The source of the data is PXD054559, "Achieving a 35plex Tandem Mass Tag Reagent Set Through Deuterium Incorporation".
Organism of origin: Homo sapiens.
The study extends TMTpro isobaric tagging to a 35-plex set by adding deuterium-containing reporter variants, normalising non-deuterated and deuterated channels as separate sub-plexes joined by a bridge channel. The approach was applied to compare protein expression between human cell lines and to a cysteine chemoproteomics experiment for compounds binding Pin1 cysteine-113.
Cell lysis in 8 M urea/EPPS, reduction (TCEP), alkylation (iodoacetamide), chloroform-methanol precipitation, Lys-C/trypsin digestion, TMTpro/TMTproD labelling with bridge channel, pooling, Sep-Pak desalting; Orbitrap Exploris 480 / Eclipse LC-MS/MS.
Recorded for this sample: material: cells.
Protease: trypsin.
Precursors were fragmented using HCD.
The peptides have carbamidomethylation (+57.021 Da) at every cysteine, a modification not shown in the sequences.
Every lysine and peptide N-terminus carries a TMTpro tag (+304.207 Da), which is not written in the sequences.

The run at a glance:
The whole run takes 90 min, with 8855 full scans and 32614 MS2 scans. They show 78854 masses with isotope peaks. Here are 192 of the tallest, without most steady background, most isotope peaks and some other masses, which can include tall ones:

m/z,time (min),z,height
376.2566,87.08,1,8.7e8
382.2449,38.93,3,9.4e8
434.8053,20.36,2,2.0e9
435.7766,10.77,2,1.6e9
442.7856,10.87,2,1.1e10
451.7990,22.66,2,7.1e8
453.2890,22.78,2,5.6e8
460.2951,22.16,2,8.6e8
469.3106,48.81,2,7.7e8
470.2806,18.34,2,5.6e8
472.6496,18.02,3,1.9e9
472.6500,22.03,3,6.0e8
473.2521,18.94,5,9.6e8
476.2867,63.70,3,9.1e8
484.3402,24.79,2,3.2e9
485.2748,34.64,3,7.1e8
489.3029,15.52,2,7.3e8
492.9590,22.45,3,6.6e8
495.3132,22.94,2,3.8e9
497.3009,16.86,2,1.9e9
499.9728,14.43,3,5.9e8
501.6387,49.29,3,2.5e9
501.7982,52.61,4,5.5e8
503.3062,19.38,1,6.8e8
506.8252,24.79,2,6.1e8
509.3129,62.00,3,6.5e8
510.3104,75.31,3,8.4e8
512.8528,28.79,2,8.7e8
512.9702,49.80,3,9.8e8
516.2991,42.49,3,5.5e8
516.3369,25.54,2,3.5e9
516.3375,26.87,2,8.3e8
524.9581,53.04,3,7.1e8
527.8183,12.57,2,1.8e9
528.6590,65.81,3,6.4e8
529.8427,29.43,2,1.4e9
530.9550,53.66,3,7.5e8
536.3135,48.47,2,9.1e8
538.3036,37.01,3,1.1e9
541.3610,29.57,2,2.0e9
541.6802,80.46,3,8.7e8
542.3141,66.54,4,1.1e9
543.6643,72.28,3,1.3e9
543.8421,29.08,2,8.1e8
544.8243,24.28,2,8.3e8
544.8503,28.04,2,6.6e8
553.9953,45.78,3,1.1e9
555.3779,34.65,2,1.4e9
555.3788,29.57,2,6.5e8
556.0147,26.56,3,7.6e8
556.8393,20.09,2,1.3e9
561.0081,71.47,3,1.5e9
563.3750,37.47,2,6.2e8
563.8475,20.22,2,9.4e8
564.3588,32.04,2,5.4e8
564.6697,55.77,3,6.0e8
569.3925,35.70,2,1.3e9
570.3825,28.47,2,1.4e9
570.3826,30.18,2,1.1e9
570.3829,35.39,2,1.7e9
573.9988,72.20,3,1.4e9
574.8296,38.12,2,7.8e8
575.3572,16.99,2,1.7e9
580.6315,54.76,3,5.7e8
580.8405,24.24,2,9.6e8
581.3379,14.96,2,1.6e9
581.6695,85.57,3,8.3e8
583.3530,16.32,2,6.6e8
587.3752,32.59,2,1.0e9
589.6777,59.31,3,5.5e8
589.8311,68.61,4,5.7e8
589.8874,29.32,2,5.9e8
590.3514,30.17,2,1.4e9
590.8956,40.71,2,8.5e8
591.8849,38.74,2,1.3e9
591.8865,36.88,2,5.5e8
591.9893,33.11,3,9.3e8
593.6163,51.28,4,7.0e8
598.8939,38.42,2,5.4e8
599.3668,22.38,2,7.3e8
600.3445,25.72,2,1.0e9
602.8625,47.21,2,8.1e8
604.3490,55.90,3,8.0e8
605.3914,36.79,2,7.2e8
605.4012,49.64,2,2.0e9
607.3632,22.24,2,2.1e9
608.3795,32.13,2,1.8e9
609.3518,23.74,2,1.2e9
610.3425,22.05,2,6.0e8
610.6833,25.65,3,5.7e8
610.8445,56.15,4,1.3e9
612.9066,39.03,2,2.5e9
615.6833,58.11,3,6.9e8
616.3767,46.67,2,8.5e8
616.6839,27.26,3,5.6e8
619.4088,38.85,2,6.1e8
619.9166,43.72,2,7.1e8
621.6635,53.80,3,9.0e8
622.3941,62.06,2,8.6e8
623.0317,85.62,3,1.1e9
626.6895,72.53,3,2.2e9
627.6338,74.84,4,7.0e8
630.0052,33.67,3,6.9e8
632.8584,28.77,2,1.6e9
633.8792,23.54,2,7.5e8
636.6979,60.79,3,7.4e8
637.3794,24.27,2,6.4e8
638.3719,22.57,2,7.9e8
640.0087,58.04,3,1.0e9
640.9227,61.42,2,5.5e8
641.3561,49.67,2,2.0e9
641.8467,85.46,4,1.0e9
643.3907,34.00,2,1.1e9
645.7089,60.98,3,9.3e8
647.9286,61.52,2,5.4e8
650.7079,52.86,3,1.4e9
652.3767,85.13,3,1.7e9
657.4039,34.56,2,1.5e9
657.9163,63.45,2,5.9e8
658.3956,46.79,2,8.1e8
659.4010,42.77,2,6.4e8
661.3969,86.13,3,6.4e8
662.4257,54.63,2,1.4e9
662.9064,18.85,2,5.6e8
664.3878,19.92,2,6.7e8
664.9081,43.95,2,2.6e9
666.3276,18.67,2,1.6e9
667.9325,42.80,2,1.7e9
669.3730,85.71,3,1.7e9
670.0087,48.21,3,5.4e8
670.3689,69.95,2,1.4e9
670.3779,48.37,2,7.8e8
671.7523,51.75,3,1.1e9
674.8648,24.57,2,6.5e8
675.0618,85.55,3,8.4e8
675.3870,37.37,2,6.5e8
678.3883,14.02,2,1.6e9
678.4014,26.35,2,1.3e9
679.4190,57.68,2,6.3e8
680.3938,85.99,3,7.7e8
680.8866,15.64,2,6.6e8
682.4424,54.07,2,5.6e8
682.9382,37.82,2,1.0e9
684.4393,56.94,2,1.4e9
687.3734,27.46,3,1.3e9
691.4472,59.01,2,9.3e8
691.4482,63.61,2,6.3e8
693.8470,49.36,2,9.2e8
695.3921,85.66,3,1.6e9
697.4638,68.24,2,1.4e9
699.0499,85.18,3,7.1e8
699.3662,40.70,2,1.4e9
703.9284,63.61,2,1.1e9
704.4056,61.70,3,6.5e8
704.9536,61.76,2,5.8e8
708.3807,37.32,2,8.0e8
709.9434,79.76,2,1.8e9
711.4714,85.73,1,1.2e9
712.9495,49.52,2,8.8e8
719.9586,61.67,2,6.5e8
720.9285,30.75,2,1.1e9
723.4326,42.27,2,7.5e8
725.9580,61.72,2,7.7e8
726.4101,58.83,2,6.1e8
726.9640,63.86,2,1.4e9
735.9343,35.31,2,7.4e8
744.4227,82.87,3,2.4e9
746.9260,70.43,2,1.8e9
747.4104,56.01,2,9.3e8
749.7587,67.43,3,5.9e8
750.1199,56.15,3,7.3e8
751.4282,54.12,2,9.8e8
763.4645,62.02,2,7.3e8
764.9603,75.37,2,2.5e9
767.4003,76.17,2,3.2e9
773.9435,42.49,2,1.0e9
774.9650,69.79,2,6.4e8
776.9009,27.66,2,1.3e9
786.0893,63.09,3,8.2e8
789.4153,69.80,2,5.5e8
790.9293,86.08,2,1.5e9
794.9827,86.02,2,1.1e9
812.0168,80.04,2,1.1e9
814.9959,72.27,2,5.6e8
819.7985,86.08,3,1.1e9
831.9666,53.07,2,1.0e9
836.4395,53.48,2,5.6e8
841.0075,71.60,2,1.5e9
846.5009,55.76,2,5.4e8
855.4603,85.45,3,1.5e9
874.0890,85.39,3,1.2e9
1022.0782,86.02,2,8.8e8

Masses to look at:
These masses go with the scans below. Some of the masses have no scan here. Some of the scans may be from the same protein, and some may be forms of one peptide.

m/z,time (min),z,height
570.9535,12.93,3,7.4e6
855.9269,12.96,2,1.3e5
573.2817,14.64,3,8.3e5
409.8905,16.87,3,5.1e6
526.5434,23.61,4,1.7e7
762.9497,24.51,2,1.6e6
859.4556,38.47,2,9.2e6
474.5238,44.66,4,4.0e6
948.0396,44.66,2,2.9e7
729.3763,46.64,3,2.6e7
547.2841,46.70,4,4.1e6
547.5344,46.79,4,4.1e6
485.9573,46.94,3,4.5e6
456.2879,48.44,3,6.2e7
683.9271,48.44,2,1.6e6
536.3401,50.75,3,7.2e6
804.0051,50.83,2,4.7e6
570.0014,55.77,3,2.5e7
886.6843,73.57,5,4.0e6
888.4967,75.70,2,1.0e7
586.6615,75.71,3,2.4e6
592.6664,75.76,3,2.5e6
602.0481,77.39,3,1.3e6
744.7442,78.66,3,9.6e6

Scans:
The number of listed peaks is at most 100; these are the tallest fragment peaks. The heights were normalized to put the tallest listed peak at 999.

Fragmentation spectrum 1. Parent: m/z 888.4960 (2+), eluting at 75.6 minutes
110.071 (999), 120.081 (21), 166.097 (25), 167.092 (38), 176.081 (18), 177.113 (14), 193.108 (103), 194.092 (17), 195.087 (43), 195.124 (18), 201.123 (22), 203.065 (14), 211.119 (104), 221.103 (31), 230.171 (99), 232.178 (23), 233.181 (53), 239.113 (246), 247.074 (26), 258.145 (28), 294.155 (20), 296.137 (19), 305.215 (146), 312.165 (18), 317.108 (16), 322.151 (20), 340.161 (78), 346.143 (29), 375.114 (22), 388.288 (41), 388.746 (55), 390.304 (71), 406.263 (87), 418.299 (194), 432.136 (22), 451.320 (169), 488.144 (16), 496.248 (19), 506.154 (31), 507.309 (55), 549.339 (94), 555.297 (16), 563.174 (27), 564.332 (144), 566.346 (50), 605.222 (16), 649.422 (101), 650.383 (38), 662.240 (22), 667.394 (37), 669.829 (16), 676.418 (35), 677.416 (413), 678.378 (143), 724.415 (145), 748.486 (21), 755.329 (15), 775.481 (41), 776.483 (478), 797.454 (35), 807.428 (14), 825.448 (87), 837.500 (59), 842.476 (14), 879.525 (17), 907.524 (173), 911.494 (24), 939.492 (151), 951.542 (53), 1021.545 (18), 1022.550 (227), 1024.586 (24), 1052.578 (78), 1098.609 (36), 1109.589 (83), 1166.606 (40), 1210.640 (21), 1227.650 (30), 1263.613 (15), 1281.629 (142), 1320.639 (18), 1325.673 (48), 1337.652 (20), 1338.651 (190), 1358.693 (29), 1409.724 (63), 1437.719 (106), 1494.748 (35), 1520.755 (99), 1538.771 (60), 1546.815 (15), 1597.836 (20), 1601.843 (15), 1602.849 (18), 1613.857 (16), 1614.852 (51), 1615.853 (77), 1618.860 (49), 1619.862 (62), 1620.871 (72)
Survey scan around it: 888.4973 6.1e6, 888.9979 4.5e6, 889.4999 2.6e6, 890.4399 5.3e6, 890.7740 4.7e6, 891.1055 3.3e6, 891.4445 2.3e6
Fragment ions: {"y(1) +K": 451.320, "y(2) +D": 566.346, "y(3) +T": 667.394, "y(4) +G": 724.415, "y(5) +L": 837.500, "y(6) +N": 951.542, "y(7) +F": 1098.609, "y(8) +E": 1227.650, "y(9) +M": 1358.693, "b(1) +L": 418.299, "b(2) +M": 549.339, "b(3) +E": 678.378, "b(4) +F": 825.448, "b(5) +N": 939.492, "b(6) +L": 1052.578, "b(7) +G": 1109.589, "b(8) +T": 1210.640, "b(9) +D": 1325.673, "a(1)": 390.304, "a(3)": 650.383, "a(4)": 797.454, "a(5)": 911.494, "a(6)": 1024.586, "imm F": 120.081, "tag ion": 305.215}
Candidate peptides:
1) LMEFNLGTDK (99%)

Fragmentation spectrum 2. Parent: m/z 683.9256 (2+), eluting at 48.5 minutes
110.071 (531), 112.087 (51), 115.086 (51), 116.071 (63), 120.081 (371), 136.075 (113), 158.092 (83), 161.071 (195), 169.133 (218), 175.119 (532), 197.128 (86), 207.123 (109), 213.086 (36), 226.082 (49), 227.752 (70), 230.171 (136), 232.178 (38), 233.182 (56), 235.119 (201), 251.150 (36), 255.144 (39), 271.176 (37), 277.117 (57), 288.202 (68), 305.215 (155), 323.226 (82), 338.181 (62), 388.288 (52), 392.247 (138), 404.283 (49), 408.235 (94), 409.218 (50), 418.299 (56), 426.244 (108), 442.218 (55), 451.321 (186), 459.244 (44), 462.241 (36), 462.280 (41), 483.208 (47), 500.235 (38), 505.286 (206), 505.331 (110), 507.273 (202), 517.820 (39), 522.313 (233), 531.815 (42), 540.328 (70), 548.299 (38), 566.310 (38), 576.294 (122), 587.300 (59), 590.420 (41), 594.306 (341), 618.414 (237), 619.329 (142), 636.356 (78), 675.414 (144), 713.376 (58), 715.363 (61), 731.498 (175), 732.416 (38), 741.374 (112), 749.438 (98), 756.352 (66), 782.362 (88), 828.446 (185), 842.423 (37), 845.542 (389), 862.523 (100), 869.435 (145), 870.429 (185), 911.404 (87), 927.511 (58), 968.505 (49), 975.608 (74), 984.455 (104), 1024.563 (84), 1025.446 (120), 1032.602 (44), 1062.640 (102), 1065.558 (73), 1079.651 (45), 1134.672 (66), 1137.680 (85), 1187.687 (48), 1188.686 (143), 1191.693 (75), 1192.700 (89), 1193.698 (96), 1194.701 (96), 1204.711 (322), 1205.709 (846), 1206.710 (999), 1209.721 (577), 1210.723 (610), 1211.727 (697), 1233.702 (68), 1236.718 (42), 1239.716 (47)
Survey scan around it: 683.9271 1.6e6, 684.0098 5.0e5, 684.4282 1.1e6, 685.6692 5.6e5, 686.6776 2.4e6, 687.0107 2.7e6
Fragment ions: {"y(1) +R": 175.119, "y(2) +L": 288.202, "y(4) +PH": 522.313, "y(5) +N": 636.356, "y(6) +L": 749.438, "y(7) +L": 862.523, "y(8) +L": 975.608, "b(1) +S": 392.247, "b(2) +L": 505.331, "b(3) +L": 618.414, "b(4) +L": 731.498, "b(5) +N": 845.542, "b(7) +PH": 1079.651, "b(7)(2+)": 540.328, "y(1)-NH3": 158.092, "y(2)-NH3": 271.176, "y(3)-NH3": 408.235, "y(4)-NH3": 505.286, "y(5)-NH3": 619.329, "y(6)-NH3": 732.416, "b(7)-NH3(2+)": 531.815, "a(3)": 590.420, "precursor-NH3(2+)": 675.414, "imm H": 110.071, "imm R-NH3": 112.087, "tag ion": 305.215}
Candidate peptides:
1) SLLLNPHLR (99%)

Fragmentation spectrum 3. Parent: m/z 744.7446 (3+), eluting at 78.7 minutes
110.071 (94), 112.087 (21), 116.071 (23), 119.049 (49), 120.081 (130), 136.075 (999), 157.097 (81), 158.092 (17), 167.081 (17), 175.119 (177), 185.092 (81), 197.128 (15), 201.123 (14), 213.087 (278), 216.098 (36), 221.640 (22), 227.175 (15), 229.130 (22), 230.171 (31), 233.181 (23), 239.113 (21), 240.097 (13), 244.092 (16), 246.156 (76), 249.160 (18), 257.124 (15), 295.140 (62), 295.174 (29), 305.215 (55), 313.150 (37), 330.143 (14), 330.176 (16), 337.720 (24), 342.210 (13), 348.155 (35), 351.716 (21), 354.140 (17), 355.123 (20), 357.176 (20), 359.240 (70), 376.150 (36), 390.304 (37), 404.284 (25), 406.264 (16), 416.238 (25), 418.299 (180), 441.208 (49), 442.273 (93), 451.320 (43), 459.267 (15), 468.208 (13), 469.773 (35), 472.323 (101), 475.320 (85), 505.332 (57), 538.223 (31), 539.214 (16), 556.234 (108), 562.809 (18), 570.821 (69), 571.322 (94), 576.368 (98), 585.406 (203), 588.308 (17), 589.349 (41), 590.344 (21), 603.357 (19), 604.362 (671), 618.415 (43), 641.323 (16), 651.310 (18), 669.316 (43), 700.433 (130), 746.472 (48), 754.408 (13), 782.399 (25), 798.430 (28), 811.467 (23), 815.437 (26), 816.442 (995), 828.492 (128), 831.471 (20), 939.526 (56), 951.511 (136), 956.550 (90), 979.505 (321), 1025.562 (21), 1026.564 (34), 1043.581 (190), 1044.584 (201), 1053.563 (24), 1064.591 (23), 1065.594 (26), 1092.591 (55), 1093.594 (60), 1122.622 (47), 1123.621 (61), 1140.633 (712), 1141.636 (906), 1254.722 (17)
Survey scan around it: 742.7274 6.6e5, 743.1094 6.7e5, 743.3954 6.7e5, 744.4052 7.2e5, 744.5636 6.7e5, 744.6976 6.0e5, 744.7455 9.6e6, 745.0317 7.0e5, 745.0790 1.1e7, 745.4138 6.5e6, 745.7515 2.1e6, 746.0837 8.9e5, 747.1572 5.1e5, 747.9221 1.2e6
Fragment ions: {"y(1) +R": 175.119, "y(2) +A": 246.156, "y(3) +L": 359.240, "y(4) +L": 472.323, "y(5) +I": 585.406, "y(6) +D": 700.433, "y(7) +Q": 828.492, "y(8) +Q": 956.550, "y(9) +S": 1043.581, "y(10) +P": 1140.633, "y(10)(2+)": 570.821, "b(1) +L": 418.299, "b(2) +G": 475.320, "b(3) +E": 604.362, "b(5) +PD": 816.442, "b(6) +Y": 979.505, "b(7) +I": 1092.591, "y(1)-NH3": 158.092, "y(2)-NH3": 229.130, "y(3)-NH3": 342.210, "y(7)-NH3": 811.467, "y(8)-NH3": 939.526, "y(8)-H2O(2+)": 469.773, "y(9)-NH3": 1026.564, "y(10)-H2O": 1122.622, "b(5)-H2O": 798.430, "a(1)": 390.304, "a(3)": 576.368, "a(6)": 951.511, "a(7)": 1064.591, "internal PS-CO": 157.097, "internal PS-H2O": 167.081, "internal PS": 185.092, "internal PD": 213.087, "internal SQ": 216.098, "internal IL": 227.175, "internal QD": 244.092, "internal QQ": 257.124, "internal PSQ-H2O": 295.140, "internal PSQ": 313.150, "internal QDI": 357.176, "internal PDY": 376.150, "internal PSQQ": 441.208, "internal PSQQD": 556.234, "internal PSQQDI": 669.316, "imm R-NH3": 112.087, "imm Y": 136.075, "tag ion": 305.215, "y(10)(2+)+i": 571.322, "y(9)+i": 1044.584, "a(7)+i": 1065.594, "b(7)+i": 1093.594, "y(10)-H2O+i": 1123.621, "y(10)+i": 1141.636}
Candidate peptides:
1) LGEPDYIPSQQDILLAR (99%)

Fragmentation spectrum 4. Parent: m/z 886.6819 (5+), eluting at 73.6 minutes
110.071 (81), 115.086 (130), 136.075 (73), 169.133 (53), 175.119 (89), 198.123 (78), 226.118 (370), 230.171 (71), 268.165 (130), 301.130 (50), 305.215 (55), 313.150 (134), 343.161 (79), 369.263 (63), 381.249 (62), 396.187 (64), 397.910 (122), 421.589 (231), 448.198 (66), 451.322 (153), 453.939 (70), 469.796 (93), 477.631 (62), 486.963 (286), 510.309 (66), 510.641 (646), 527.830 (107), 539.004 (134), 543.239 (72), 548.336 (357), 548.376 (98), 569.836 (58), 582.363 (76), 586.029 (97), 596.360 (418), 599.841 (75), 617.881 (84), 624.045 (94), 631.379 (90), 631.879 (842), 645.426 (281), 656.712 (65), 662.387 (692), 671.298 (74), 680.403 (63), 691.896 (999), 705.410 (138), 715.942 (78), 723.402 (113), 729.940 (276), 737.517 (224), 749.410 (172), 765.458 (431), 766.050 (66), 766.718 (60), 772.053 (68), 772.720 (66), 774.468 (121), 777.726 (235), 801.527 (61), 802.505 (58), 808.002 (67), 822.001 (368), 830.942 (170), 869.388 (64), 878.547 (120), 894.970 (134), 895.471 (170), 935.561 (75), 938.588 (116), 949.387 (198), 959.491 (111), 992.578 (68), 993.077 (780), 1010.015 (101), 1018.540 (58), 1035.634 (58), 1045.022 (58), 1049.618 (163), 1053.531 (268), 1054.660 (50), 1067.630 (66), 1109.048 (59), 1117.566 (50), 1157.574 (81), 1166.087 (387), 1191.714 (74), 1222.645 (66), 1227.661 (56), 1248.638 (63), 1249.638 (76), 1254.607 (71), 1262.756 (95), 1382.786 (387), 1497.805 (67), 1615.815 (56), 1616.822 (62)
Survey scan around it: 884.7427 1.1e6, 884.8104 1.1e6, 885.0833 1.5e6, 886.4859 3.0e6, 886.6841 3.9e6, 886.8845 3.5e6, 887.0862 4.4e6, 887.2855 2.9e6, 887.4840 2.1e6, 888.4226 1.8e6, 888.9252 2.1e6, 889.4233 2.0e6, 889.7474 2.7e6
Fragment ions: {"y(1) +K": 451.322, "y(2) +P": 548.376, "y(3) +P": 645.426, "y(4) +R": 801.527, "y(5) +H": 938.588, "y(5)(2+)": 469.796, "y(6) +E": 1067.630, "y(7)(2+) +A": 569.836, "y(9) +PF": 1382.786, "y(9)(2+)": 691.896, "y(10) +D": 1497.805, "y(10)(2+)": 749.410, "y(11)(2+) +Y": 830.942, "y(12)(2+) +Q": 894.970, "y(13)(2+) +E": 959.491, "y(14)(2+) +T": 1010.015, "y(15)(2+) +S": 1053.531, "y(16)(2+) +Q": 1117.566, "y(17)(2+) +P": 1166.087, "y(17)(3+)": 777.726, "b(1) +K": 737.517, "b(1)(2+)": 369.263, "b(4) +PGY": 1054.660, "b(4)(2+)": 527.830, "b(5) +H": 1191.714, "b(5)(2+)": 596.360, "b(5)(3+)": 397.910, "b(6) +A": 1262.756, "b(6)(2+)": 631.879, "b(6)(3+)": 421.589, "b(7)(2+) +P": 680.403, "b(7)(3+)": 453.939, "b(8)(2+) +V": 729.940, "b(8)(3+)": 486.963, "b(9)(2+) +A": 765.458, "b(9)(3+)": 510.641, "b(10)(2+) +L": 822.001, "b(10)(3+)": 548.336, "b(11)(2+) +L": 878.547, "b(11)(3+)": 586.029, "b(12)(2+) +N": 935.561, "b(12)(3+)": 624.045, "b(13)(2+) +D": 993.077, "b(13)(3+)": 662.387, "b(14)(2+) +I": 1049.618, "y(15)-NH3(2+)": 1045.022, "y(16)-NH3(2+)": 1109.048, "y(17)-NH3(2+)": 1157.574, "internal PQ-CO": 198.123, "internal PQ": 226.118, "internal APV": 268.165, "internal YH": 301.130, "internal PQS": 313.150, "internal LND": 343.161, "internal PVAL": 381.249, "internal PQSTE": 543.239, "internal PQSTEQ": 671.298, "imm H": 110.071, "imm Y": 136.075, "tag ion": 305.215, "y(12)(2+)+i": 895.471}
Candidate peptides:
1) KPGYHAPVALLNDIPQSTEQYDPFAEHRPPK selected as M+1 (98%)

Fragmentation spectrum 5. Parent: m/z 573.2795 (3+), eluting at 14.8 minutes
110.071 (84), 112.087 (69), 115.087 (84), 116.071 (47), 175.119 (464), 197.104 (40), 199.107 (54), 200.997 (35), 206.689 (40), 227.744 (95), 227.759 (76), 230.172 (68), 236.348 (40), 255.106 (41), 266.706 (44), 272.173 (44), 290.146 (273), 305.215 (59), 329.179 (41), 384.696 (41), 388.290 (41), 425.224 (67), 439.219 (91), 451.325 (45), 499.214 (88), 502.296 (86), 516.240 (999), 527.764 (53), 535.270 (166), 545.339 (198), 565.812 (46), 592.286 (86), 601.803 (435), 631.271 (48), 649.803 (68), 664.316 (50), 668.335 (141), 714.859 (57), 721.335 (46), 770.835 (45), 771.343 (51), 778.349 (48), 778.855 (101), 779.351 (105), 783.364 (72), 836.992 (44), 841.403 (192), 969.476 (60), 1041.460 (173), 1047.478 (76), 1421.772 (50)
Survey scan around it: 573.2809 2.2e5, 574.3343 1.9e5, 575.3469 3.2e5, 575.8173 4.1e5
Fragment ions: {"y(1) +R": 175.119, "y(2) +D": 290.146, "y(4) +PE": 516.240, "y(5) +D": 631.271, "y(7) +PL": 841.403, "y(9)(2+) +GR": 527.764, "y(10)(2+) +E": 592.286, "y(11)(2+) +D": 649.803, "b(2) +DD": 535.270, "b(3) +E": 664.316, "b(4) +G": 721.335, "b(5)(2+) +R": 439.219, "b(8)(2+) +PLD": 601.803, "b(10)(2+) +PE": 714.859, "y(4)-NH3": 499.214, "imm R-NH3": 112.087, "tag ion": 305.215}
Candidate peptides:
1) DDEGRPLDPEDR (99%)

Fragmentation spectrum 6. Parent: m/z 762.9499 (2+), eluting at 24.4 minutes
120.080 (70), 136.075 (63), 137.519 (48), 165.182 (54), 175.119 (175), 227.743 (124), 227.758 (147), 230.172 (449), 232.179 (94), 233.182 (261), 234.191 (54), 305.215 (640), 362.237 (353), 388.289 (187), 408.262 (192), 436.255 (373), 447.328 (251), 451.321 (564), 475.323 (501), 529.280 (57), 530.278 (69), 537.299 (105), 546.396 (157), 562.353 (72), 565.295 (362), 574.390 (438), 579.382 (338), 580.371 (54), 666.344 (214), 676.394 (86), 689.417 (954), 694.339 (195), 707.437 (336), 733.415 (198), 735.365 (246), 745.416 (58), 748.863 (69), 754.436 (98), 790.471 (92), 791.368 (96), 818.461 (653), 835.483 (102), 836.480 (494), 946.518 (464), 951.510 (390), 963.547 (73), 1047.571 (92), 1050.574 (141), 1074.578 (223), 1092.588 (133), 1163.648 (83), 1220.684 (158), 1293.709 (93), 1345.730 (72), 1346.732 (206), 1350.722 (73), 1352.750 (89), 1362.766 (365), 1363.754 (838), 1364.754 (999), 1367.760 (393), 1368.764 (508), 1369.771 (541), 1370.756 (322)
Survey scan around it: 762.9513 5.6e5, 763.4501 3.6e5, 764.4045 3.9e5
Fragment ions: {"y(1) +K": 451.321, "y(2) +Q": 579.382, "y(3) +Q": 707.437, "y(4) +E": 836.480, "y(5) +D": 951.510, "y(6) +V": 1050.574, "b(1) +G": 362.237, "b(2) +L": 475.323, "b(3) +V": 574.390, "b(4) +D": 689.417, "b(5) +E": 818.461, "b(6) +Q": 946.518, "b(7) +Q": 1074.578, "y(2)-NH3": 562.353, "a(2)": 447.328, "a(3)": 546.396, "precursor-NH3(2+)": 754.436, "tag ion": 305.215}
Candidate peptides:
1) GLVDEQQK (99%)

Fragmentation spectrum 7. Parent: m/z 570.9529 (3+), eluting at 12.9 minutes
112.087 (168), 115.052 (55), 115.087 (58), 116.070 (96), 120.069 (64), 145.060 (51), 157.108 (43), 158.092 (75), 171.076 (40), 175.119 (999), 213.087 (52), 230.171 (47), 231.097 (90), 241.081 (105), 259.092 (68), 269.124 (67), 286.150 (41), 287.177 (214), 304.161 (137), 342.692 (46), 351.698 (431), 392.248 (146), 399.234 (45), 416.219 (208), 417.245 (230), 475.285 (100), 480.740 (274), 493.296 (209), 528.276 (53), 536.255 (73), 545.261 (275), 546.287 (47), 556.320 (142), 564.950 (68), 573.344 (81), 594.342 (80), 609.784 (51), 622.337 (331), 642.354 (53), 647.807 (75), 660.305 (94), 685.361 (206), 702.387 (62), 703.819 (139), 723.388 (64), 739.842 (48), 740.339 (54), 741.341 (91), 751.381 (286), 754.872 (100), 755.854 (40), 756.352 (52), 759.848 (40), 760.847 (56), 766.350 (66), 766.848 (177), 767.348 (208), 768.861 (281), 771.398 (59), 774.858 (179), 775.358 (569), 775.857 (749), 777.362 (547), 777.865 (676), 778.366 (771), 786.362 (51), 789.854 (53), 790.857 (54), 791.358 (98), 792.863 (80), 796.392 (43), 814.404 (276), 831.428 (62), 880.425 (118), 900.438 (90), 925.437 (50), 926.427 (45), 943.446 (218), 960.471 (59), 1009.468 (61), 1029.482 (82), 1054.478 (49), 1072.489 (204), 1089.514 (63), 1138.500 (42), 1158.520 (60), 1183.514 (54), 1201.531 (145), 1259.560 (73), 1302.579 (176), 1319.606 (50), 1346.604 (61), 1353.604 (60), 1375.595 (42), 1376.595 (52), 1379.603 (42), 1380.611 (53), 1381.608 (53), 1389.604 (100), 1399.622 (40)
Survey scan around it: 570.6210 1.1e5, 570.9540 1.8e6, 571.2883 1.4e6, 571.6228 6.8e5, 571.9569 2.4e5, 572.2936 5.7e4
Fragment ions: {"y(1) +R": 175.119, "y(2) +E": 304.161, "y(3) +L": 417.245, "y(4) +R": 573.344, "y(4)(2+)": 287.177, "y(5) +E": 702.387, "y(5)(2+)": 351.698, "y(6) +E": 831.428, "y(6)(2+)": 416.219, "y(7) +E": 960.471, "y(7)(2+)": 480.740, "y(8) +E": 1089.514, "y(8)(2+)": 545.261, "y(9)(2+) +E": 609.784, "y(10) +T": 1319.606, "y(10)(2+)": 660.305, "b(1) +S": 392.248, "b(2) +T": 493.296, "b(3) +E": 622.337, "b(4) +E": 751.381, "b(5) +E": 880.425, "b(6) +E": 1009.468, "b(7) +E": 1138.500, "b(8)(2+) +R": 647.807, "b(10)(2+) +LE": 768.861, "y(1)-H2O": 157.108, "y(1)-NH3": 158.092, "y(2)-H2O": 286.150, "y(3)-H2O": 399.234, "y(4)-NH3": 556.320, "y(5)-NH3": 685.361, "y(5)-H2O(2+)": 342.692, "y(6)-NH3": 814.404, "y(7)-NH3": 943.446, "y(8)-NH3": 1072.489, "y(8)-H2O(2+)": 536.255, "y(9)-NH3": 1201.531, "y(10)-NH3": 1302.579, "b(2)-H2O": 475.285, "a(3)": 594.342, "a(4)": 723.388, "precursor-H2O(3+)": 564.950, "internal TE-H2O": 213.087, "internal TE": 231.097, "internal EE-H2O": 241.081, "internal EE": 259.092, "internal EERL": 528.276, "imm R-NH3": 112.087}
Candidate peptides:
1) STEEEEERLER (99%)

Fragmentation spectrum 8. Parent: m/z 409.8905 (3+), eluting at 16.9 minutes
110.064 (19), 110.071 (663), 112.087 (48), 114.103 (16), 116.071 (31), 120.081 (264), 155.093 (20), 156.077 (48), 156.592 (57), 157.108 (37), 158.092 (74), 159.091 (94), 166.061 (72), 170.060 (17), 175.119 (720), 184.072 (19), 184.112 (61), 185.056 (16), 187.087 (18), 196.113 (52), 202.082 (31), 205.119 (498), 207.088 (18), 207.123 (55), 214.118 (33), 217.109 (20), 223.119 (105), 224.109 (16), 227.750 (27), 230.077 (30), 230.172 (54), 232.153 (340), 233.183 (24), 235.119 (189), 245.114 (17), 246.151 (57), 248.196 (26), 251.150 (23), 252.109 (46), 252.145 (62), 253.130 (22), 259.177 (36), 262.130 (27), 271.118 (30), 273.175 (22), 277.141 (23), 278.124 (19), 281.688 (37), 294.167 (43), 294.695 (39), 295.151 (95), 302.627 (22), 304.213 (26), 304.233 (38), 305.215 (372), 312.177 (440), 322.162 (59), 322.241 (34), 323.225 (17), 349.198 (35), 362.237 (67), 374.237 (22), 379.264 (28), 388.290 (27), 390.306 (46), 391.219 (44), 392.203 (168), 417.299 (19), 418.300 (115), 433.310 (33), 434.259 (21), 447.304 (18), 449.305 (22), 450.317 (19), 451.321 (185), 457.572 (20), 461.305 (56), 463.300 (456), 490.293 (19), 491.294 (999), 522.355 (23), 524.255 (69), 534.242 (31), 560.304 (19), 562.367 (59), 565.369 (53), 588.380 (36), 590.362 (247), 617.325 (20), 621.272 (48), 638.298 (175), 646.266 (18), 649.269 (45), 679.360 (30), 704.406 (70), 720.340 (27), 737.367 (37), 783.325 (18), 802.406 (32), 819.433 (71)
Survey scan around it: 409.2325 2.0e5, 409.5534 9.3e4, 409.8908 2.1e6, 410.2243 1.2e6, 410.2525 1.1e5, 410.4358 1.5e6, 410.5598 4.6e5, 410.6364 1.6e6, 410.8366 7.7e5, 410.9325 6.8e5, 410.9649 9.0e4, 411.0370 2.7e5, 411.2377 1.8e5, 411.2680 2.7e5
Fragment ions: {"y(1) +R": 175.119, "y(2) +H": 312.177, "y(2)(2+)": 156.592, "y(3)(2+) +P": 205.119, "y(4) +D": 524.255, "y(5) +N": 638.298, "y(6) +V": 737.367, "b(1) +W": 491.294, "b(2) +V": 590.362, "b(3) +N": 704.406, "b(4) +D": 819.433, "y(1)-H2O": 157.108, "y(1)-NH3": 158.092, "y(2)-H2O": 294.167, "y(2)-NH3": 295.151, "y(3)-H2O": 391.219, "y(3)-NH3": 392.203, "y(5)-NH3": 621.272, "y(6)-NH3": 720.340, "b(4)-NH3": 802.406, "a(1)": 463.300, "a(2)": 562.367, "internal ND-CO": 202.082, "internal PH-CO": 207.123, "internal VN": 214.118, "internal ND": 230.077, "internal PH": 235.119, "imm H": 110.071, "imm R-NH3": 112.087, "imm W": 159.091, "tag ion": 305.215}
Candidate peptides:
1) WVNDPHR (99%)

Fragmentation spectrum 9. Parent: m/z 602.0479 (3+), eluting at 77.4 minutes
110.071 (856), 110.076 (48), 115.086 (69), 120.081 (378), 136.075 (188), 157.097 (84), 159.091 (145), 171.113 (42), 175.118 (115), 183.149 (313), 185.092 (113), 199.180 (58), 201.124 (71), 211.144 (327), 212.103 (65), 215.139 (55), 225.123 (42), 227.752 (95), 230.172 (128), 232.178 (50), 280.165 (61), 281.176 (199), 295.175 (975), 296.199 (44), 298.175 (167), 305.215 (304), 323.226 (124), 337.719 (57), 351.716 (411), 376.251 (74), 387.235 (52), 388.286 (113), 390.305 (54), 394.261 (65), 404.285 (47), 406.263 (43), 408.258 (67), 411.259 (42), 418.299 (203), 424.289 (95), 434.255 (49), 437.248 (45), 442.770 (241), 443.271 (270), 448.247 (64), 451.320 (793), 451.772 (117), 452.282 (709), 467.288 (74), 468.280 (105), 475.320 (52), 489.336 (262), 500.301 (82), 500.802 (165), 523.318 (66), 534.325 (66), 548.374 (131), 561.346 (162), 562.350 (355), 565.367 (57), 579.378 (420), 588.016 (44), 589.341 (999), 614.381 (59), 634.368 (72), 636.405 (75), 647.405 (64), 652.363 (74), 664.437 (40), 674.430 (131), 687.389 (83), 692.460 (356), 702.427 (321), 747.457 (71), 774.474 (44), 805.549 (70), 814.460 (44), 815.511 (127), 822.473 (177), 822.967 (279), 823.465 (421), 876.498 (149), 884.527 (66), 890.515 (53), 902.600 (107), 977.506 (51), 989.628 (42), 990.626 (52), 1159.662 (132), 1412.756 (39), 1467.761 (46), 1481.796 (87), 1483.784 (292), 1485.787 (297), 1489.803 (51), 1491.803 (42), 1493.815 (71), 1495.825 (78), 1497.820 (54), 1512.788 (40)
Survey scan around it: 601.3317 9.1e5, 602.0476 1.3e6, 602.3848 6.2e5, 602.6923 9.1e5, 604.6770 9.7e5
Fragment ions: {"y(1) +K": 451.320, "y(2) +Q": 579.378, "y(3) +I": 692.460, "y(4) +L": 805.549, "y(5) +P": 902.600, "y(6) +S": 989.628, "b(1) +F": 452.282, "b(2) +H": 589.341, "b(2)(2+)": 295.175, "b(3) +L": 702.427, "b(3)(2+)": 351.716, "b(4) +I": 815.511, "b(4)(2+)": 408.258, "b(5)(2+) +S": 451.772, "b(6)(2+) +P": 500.301, "y(2)-NH3": 562.350, "b(5)-H2O": 884.527, "b(5)-H2O(2+)": 442.770, "a(1)": 424.289, "a(2)": 561.346, "a(3)": 674.430, "internal SP-CO": 157.097, "internal PL-CO": 183.149, "internal SP": 185.092, "internal IS": 201.124, "internal PL": 211.144, "internal ISP-H2O": 280.165, "internal ISP": 298.175, "internal LISP": 411.259, "imm H": 110.071, "imm F": 120.081, "tag ion": 305.215, "b(5)-H2O(2+)+i": 443.271, "y(6)+i": 990.626}
Candidate peptides:
1) FHLISPLIQK (99%)

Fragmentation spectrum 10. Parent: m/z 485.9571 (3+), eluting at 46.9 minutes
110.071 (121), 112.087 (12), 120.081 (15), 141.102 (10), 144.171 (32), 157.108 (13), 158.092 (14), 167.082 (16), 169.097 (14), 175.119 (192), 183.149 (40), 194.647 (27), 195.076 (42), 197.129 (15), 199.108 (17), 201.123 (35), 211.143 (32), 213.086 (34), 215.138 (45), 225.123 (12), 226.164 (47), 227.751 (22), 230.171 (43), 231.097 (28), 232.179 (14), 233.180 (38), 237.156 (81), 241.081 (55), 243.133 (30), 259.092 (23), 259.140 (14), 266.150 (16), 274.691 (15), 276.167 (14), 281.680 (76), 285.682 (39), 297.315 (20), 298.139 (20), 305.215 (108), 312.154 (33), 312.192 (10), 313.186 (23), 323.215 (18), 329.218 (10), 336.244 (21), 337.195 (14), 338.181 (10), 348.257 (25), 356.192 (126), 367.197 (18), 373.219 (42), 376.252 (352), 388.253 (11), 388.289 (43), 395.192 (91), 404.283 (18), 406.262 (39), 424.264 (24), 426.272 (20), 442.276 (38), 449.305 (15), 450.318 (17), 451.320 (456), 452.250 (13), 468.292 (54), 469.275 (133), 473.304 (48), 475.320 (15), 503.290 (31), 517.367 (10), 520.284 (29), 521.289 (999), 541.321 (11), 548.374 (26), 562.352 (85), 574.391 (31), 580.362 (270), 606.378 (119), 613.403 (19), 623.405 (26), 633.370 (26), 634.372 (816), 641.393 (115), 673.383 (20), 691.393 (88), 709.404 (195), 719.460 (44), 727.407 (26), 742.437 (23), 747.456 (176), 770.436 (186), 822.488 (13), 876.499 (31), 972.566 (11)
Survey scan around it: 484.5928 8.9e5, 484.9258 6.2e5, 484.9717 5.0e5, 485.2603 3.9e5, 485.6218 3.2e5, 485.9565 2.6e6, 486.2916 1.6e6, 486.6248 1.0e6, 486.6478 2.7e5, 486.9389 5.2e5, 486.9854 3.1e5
Fragment ions: {"y(1) +K": 451.320, "y(1)(2+)": 226.164, "y(2) +E": 580.362, "y(3) +E": 709.404, "y(4) +L": 822.488, "y(5)(2+) +L": 468.292, "b(1) +T": 406.262, "b(2) +D": 521.289, "b(3) +L": 634.372, "b(4) +L": 747.456, "b(5) +E": 876.499, "y(2)-H2O": 562.352, "y(2)-H2O(2+)": 281.680, "y(3)-H2O": 691.393, "a(3)": 606.378, "a(4)": 719.460, "internal LE-CO": 215.138, "internal LE-H2O": 225.123, "internal EE-CO": 231.097, "internal EE-H2O": 241.081, "internal LE": 243.133, "internal EE": 259.092, "tag ion": 305.215}
Candidate peptides:
1) TDLLEEK (70%)
2) TDLIEEK (25%)
3) TDILEEK (5%)

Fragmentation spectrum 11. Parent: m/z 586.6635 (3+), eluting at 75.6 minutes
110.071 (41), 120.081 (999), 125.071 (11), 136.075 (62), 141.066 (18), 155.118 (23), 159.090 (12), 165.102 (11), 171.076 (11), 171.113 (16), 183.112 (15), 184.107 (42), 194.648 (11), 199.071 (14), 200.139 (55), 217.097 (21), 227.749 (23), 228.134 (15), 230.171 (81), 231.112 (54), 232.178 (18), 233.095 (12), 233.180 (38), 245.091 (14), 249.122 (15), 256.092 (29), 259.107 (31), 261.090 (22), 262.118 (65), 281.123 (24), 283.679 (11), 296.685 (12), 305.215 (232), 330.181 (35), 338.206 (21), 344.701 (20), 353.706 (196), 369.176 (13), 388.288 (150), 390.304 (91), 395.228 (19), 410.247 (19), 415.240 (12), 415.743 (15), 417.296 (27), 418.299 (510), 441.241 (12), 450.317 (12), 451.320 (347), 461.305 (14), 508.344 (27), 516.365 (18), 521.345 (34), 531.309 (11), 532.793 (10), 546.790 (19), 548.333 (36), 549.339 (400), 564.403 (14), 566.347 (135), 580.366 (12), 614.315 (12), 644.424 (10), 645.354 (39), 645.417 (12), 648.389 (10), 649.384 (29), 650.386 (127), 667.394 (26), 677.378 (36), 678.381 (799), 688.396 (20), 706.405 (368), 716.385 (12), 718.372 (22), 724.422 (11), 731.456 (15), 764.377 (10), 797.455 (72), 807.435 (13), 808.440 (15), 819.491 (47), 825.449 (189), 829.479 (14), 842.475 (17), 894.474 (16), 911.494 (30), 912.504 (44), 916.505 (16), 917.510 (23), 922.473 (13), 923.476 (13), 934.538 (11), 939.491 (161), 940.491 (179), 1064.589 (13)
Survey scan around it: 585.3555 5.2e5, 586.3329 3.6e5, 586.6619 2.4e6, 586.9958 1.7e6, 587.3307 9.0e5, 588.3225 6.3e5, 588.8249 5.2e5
Fragment ions: nothing assigned
Candidate peptides: no reliable match

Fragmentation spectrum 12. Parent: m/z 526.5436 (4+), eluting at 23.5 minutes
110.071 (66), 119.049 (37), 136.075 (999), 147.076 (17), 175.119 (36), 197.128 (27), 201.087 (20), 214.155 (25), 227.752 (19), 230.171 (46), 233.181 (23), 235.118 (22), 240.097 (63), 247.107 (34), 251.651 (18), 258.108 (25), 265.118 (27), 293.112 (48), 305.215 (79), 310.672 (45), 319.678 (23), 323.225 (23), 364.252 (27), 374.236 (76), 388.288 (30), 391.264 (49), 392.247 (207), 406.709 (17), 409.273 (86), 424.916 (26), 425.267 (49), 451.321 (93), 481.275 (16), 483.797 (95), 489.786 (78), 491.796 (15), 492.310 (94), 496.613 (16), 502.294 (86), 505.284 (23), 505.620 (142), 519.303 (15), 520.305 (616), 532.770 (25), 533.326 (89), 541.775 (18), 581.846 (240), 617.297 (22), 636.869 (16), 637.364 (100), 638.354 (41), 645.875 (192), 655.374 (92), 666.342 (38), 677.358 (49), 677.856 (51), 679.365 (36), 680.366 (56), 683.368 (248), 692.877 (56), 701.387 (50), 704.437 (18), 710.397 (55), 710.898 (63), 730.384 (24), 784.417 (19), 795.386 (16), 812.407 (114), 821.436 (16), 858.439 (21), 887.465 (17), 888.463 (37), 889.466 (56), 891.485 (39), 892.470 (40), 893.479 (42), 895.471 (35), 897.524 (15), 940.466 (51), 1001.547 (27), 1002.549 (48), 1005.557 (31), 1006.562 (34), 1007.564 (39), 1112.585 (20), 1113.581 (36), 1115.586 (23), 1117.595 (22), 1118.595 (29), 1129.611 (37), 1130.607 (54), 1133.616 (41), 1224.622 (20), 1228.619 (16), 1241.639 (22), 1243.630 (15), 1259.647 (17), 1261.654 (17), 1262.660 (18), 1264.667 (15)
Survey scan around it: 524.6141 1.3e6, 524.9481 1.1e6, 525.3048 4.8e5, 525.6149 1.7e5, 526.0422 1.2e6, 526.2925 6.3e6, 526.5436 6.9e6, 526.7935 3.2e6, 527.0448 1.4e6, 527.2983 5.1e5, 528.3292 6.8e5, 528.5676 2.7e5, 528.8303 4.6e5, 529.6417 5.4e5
Fragment ions: nothing assigned
Candidate peptides: no reliable match

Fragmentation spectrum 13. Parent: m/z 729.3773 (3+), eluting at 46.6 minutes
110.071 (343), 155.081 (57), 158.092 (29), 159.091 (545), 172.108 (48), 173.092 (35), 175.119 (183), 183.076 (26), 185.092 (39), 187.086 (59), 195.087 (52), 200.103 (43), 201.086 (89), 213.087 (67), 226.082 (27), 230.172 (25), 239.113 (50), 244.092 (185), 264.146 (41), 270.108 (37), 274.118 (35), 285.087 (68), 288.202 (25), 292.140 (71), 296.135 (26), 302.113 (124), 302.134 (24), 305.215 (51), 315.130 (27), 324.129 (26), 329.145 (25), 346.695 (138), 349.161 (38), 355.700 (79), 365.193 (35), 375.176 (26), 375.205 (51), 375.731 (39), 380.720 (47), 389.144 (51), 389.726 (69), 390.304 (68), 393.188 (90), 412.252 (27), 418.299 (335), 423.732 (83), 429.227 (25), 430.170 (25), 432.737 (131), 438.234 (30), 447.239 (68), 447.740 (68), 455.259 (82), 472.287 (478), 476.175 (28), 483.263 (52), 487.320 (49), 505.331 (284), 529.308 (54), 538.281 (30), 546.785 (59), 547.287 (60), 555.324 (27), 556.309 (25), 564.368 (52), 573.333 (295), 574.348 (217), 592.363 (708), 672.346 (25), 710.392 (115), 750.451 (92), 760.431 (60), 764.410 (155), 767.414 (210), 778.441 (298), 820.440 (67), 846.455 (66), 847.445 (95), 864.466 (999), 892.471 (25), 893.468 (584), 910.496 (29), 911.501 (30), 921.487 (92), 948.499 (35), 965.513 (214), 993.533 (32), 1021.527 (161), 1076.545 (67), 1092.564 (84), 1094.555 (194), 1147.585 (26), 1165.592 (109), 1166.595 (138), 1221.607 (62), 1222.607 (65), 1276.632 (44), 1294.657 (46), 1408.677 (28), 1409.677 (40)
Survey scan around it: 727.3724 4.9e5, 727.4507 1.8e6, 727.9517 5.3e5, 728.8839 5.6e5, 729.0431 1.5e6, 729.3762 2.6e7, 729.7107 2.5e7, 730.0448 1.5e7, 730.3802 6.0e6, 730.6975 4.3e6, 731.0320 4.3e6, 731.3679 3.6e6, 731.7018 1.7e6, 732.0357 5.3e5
Fragment ions: {"y(1) +R": 175.119, "y(2) +L": 288.202, "y(4) +PS": 472.287, "y(5) +T": 573.333, "y(6) +H": 710.392, "y(6)(2+)": 355.700, "y(7) +G": 767.414, "y(8) +P": 864.466, "y(8)(2+)": 432.737, "y(9) +T": 965.513, "y(9)(2+)": 483.263, "y(10) +E": 1094.555, "y(11) +A": 1165.592, "y(13) +DQ": 1408.677, "b(1) +L": 418.299, "b(2) +S": 505.331, "b(3) +S": 592.363, "b(4) +W": 778.441, "b(5) +D": 893.468, "b(6) +Q": 1021.527, "b(7) +A": 1092.564, "b(8) +E": 1221.607, "y(1)-NH3": 158.092, "y(4)-NH3": 455.259, "y(5)-H2O": 555.324, "y(5)-NH3": 556.309, "y(6)-H2O(2+)": 346.695, "y(7)-H2O(2+)": 375.205, "y(8)-H2O": 846.455, "y(8)-NH3": 847.445, "y(8)-H2O(2+)": 423.732, "y(10)-H2O": 1076.545, "y(11)-H2O": 1147.585, "y(12)-NH3": 1276.632, "b(2)-H2O": 487.320, "b(3)-H2O": 574.348, "b(4)-H2O": 760.431, "a(1)": 390.304, "a(3)": 564.368, "a(6)": 993.533, "internal PG": 155.081, "internal QA-CO": 172.108, "internal AE-CO": 173.092, "internal AE-H2O": 183.076, "internal PS": 185.092, "internal GH": 195.087, "internal QA": 200.103, "internal AE": 201.086, "internal HT": 239.113, "internal DQ": 244.092, "internal SW": 274.118, "internal PGH": 292.140, "internal GHT": 296.135, "internal WD": 302.113, "internal AET": 302.134, "internal DQA": 315.130, "internal QAE": 329.145, "internal SWD": 389.144, "internal TPGH": 393.188, "internal WDQ": 430.170, "internal SSWD": 476.175, "imm H": 110.071, "imm W": 159.091, "tag ion": 305.215, "y(11)+i": 1166.595, "b(8)+i": 1222.607, "y(13)+i": 1409.677}
Candidate peptides:
1) LSSWDQAETPGHTPSLR (99%)

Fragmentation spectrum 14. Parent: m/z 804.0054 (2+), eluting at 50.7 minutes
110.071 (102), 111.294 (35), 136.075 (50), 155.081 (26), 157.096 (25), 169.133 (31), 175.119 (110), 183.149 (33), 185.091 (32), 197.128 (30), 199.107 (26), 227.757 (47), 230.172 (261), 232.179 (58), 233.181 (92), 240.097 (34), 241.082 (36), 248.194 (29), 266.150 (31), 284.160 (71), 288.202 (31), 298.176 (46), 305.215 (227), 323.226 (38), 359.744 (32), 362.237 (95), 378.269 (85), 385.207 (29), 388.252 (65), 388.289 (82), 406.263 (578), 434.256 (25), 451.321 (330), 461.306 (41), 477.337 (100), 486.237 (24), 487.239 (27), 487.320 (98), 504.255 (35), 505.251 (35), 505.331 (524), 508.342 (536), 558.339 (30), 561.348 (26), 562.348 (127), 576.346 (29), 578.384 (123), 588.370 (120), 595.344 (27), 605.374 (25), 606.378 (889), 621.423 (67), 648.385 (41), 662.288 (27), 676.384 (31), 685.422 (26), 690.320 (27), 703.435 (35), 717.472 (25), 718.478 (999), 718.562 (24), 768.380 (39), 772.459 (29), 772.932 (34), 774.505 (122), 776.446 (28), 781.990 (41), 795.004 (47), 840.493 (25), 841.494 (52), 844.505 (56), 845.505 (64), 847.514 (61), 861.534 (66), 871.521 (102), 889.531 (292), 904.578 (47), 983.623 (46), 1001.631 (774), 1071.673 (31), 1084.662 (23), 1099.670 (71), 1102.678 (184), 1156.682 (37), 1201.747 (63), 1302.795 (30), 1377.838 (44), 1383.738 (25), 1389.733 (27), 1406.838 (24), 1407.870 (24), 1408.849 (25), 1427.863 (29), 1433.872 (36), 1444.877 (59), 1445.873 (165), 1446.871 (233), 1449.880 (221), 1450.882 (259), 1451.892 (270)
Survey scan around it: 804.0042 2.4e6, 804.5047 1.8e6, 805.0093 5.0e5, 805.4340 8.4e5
Fragment ions: {"y(1) +K": 451.321, "y(2) +G": 508.342, "y(3) +L": 621.423, "y(4) +P": 718.478, "y(6) +VS": 904.578, "y(7) +P": 1001.631, "y(8) +T": 1102.678, "y(9) +V": 1201.747, "b(1) +T": 406.263, "b(2) +V": 505.331, "b(3) +T": 606.378, "b(4) +P": 703.435, "b(6) +VS": 889.531, "b(8) +PL": 1099.670, "b(9) +G": 1156.682, "y(7)-H2O": 983.623, "y(8)-H2O": 1084.662, "b(2)-H2O": 487.320, "b(3)-H2O": 588.370, "b(4)-H2O": 685.422, "b(6)-H2O": 871.521, "a(1)": 378.269, "a(2)": 477.337, "a(3)": 578.384, "a(6)": 861.534, "a(8)": 1071.673, "precursor-H2O(2+)": 795.004, "internal SP-CO": 157.096, "internal PV-CO": 169.133, "internal SP": 185.091, "internal PV": 197.128, "internal TP": 199.107, "internal PVS-H2O": 266.150, "internal PVS": 284.160, "internal VTP": 298.176, "internal TPVS": 385.207, "tag ion": 305.215}
Candidate peptides:
1) TVTPVSPLGK (99%)

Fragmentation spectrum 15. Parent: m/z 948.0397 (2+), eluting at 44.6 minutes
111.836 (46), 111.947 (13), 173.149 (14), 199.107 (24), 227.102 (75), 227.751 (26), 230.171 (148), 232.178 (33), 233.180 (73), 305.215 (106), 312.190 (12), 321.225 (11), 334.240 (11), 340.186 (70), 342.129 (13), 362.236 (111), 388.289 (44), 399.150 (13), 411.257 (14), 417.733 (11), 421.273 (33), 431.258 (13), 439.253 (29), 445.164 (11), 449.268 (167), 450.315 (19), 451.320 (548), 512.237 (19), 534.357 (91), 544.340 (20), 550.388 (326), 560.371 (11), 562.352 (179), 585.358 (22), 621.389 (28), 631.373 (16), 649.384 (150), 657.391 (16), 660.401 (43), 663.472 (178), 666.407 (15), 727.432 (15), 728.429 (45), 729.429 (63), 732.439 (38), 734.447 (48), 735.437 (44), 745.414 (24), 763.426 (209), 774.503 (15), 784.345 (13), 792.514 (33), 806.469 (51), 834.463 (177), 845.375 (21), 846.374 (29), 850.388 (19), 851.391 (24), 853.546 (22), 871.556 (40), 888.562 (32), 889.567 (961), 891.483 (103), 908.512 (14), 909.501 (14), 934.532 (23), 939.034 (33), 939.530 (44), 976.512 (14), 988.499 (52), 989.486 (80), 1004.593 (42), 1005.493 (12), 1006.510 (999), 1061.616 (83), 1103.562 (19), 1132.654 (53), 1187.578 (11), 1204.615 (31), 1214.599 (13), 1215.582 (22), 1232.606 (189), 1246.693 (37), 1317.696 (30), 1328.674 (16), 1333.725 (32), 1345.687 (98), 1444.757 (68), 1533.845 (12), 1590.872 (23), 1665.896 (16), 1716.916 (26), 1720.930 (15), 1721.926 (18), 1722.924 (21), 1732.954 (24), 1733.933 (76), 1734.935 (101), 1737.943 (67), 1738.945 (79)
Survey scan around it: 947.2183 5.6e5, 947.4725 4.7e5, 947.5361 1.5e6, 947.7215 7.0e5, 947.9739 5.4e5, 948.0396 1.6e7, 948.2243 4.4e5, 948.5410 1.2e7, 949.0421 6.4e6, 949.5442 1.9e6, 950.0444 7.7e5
Fragment ions: {"y(1) +K": 451.320, "y(2) +V": 550.388, "y(3) +I": 663.472, "y(4) +E": 792.514, "y(5) +P": 889.567, "y(6) +D": 1004.593, "y(7) +G": 1061.616, "y(8) +A": 1132.654, "y(9) +N": 1246.693, "y(10) +S": 1333.725, "y(12) +SL": 1533.845, "b(1) +G": 362.236, "b(2) +S": 449.268, "b(3) +L": 562.352, "b(4) +S": 649.384, "b(5) +N": 763.426, "b(6) +A": 834.463, "b(7) +G": 891.483, "b(8) +D": 1006.510, "b(9) +P": 1103.562, "b(10) +E": 1232.606, "b(11) +I": 1345.687, "b(12) +V": 1444.757, "y(4)-H2O": 774.503, "y(5)-H2O": 871.556, "b(2)-H2O": 431.258, "b(3)-H2O": 544.340, "b(4)-H2O": 631.373, "b(5)-H2O": 745.414, "b(8)-H2O": 988.499, "b(8)-NH3": 989.486, "b(10)-H2O": 1214.599, "b(10)-NH3": 1215.582, "b(11)-NH3": 1328.674, "a(1)": 334.240, "a(2)": 421.273, "a(3)": 534.357, "a(4)": 621.389, "a(6)": 806.469, "a(10)": 1204.615, "a(11)": 1317.696, "precursor-H2O(2+)": 939.034, "precursor-NH3(2+)": 939.530, "internal PE-CO": 199.107, "internal PE": 227.102, "internal PEI": 340.186, "internal DPE": 342.129, "internal GDPE": 399.150, "internal PEIV": 439.253, "tag ion": 305.215}
Candidate peptides:
1) GSLSNAGDPEIVK (99%)

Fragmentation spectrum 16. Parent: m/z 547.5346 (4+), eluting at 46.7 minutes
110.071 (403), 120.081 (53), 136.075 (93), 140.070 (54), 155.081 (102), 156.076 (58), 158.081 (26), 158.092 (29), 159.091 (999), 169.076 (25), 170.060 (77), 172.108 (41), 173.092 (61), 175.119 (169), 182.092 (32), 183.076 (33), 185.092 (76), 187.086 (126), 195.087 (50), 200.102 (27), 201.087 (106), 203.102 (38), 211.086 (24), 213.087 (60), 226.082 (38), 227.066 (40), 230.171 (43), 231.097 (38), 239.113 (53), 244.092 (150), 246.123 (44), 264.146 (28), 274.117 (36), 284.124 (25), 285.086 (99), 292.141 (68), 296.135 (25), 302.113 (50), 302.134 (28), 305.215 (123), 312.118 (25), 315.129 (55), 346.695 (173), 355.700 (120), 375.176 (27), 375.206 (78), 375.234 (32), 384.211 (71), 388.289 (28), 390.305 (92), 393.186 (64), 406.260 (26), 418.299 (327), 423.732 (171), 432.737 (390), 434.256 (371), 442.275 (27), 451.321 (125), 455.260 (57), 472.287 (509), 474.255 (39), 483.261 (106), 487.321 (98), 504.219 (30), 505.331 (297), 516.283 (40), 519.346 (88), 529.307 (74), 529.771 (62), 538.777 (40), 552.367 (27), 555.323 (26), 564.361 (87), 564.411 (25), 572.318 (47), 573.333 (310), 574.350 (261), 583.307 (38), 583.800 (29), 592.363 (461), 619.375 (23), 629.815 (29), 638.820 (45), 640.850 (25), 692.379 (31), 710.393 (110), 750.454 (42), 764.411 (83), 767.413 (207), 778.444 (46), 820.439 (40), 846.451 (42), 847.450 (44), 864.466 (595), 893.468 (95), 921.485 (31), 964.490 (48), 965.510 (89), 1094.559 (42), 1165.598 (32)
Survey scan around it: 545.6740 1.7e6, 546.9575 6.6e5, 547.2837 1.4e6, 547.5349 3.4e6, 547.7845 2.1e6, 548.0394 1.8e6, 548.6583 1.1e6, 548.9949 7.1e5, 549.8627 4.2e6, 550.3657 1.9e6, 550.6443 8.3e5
Fragment ions: {"y(1) +R": 175.119, "y(3) +SL": 375.234, "y(4) +P": 472.287, "y(5) +T": 573.333, "y(6) +H": 710.393, "y(6)(2+)": 355.700, "y(7) +G": 767.413, "y(7)(2+)": 384.211, "y(8) +P": 864.466, "y(8)(2+)": 432.737, "y(9) +T": 965.510, "y(9)(2+)": 483.261, "y(10) +E": 1094.559, "y(11) +A": 1165.598, "y(11)(2+)": 583.307, "b(1) +L": 418.299, "b(2) +S": 505.331, "b(3) +S": 592.363, "b(4) +W": 778.444, "b(5) +D": 893.468, "y(1)-NH3": 158.092, "y(4)-NH3": 455.260, "y(5)-H2O": 555.323, "y(6)-H2O": 692.379, "y(6)-H2O(2+)": 346.695, "y(7)-H2O(2+)": 375.206, "y(8)-H2O": 846.451, "y(8)-H2O(2+)": 423.732, "y(9)-H2O(2+)": 474.255, "y(10)-H2O(2+)": 538.777, "y(12)-NH3(2+)": 638.820, "b(2)-H2O": 487.321, "b(3)-H2O": 574.350, "a(1)": 390.305, "a(3)": 564.361, "internal PG": 155.081, "internal QA-CO": 172.108, "internal AE-CO": 173.092, "internal AE-H2O": 183.076, "internal PS": 185.092, "internal GH": 195.087, "internal QA": 200.102, "internal AE": 201.087, "internal ET-CO": 203.102, "internal ET-H2O": 213.087, "internal ET": 231.097, "internal HT": 239.113, "internal DQ": 244.092, "internal SW-CO": 246.123, "internal SW": 274.117, "internal AET-H2O": 284.124, "internal PGH": 292.141, "internal GHT": 296.135, "internal WD": 302.113, "internal AET": 302.134, "internal DQA": 315.129, "internal TPGH": 393.186, "imm H": 110.071, "imm W": 159.091, "tag ion": 305.215, "y(8)-H2O+i": 847.450}
Candidate peptides:
1) LSSWDQAETPGHTPSLR selected as M+1 (99%)

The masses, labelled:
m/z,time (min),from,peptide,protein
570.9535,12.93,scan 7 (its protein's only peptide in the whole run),STEEEEERLER,CARNMT1 (rests on one peptide)
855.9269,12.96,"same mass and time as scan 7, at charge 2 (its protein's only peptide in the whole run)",STEEEEERLER,CARNMT1 (rests on one peptide)
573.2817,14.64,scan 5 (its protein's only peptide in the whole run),DDEGRPLDPEDR,UVSSA (rests on one peptide)
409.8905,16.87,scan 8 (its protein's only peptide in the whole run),WVNDPHR,GOLPH3 (rests on one peptide)
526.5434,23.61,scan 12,unknown,-
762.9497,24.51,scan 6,GLVDEQQK,SF3B1
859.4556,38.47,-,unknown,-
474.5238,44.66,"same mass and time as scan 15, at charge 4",GSLSNAGDPEIVK,NRDC
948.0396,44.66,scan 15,GSLSNAGDPEIVK,NRDC
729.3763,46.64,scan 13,LSSWDQAETPGHTPSLR,SF3B1
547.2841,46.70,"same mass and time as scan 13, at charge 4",LSSWDQAETPGHTPSLR,SF3B1
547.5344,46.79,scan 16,LSSWDQAETPGHTPSLR selected as M+1,SF3B1
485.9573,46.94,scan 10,TDLLEEK (I or L uncertain),GNA13 (or a close relative)
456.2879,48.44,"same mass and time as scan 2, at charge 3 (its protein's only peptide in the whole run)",SLLLNPHLR,ZNHIT3 (rests on one peptide)
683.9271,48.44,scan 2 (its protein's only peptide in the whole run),SLLLNPHLR,ZNHIT3 (rests on one peptide)
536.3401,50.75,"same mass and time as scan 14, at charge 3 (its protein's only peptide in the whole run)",TVTPVSPLGK,ULBP2 (or a close relative) (rests on one peptide)
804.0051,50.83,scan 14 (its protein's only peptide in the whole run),TVTPVSPLGK,ULBP2 (or a close relative) (rests on one peptide)
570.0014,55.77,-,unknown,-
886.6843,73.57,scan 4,KPGYHAPVALLNDIPQSTEQYDPFAEHRPPK selected as M+1,SF3B1
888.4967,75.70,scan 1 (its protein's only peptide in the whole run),LMEFNLGTDK,EXOC5 (rests on one peptide)
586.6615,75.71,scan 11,unknown,-
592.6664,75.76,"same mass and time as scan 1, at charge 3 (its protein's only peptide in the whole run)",LMEFNLGTDK,EXOC5 (rests on one peptide)
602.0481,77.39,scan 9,FHLISPLIQK,NRDC
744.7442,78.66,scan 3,LGEPDYIPSQQDILLAR,GNA13

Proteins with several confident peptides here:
- Scans 3 and 10: 2 peptides of Guanine nucleotide-binding protein subunit alpha-13 (GNA13, Q14344). These scans cover residues 184-200 and 293-299 of its 377 residues. 1 of the peptides could also come from a close relative.
- Scans 4, 6, 13 and 16: 3 peptides of Splicing factor 3B subunit 1 (SF3B1, O75533). These scans cover residues 81-111, 215-231 and 693-700 of its 1304 residues.
- Scans 9 and 15: 2 peptides of Nardilysin (NRDC, O43847). These scans cover residues 93-105 and 708-717 of its 1151 residues.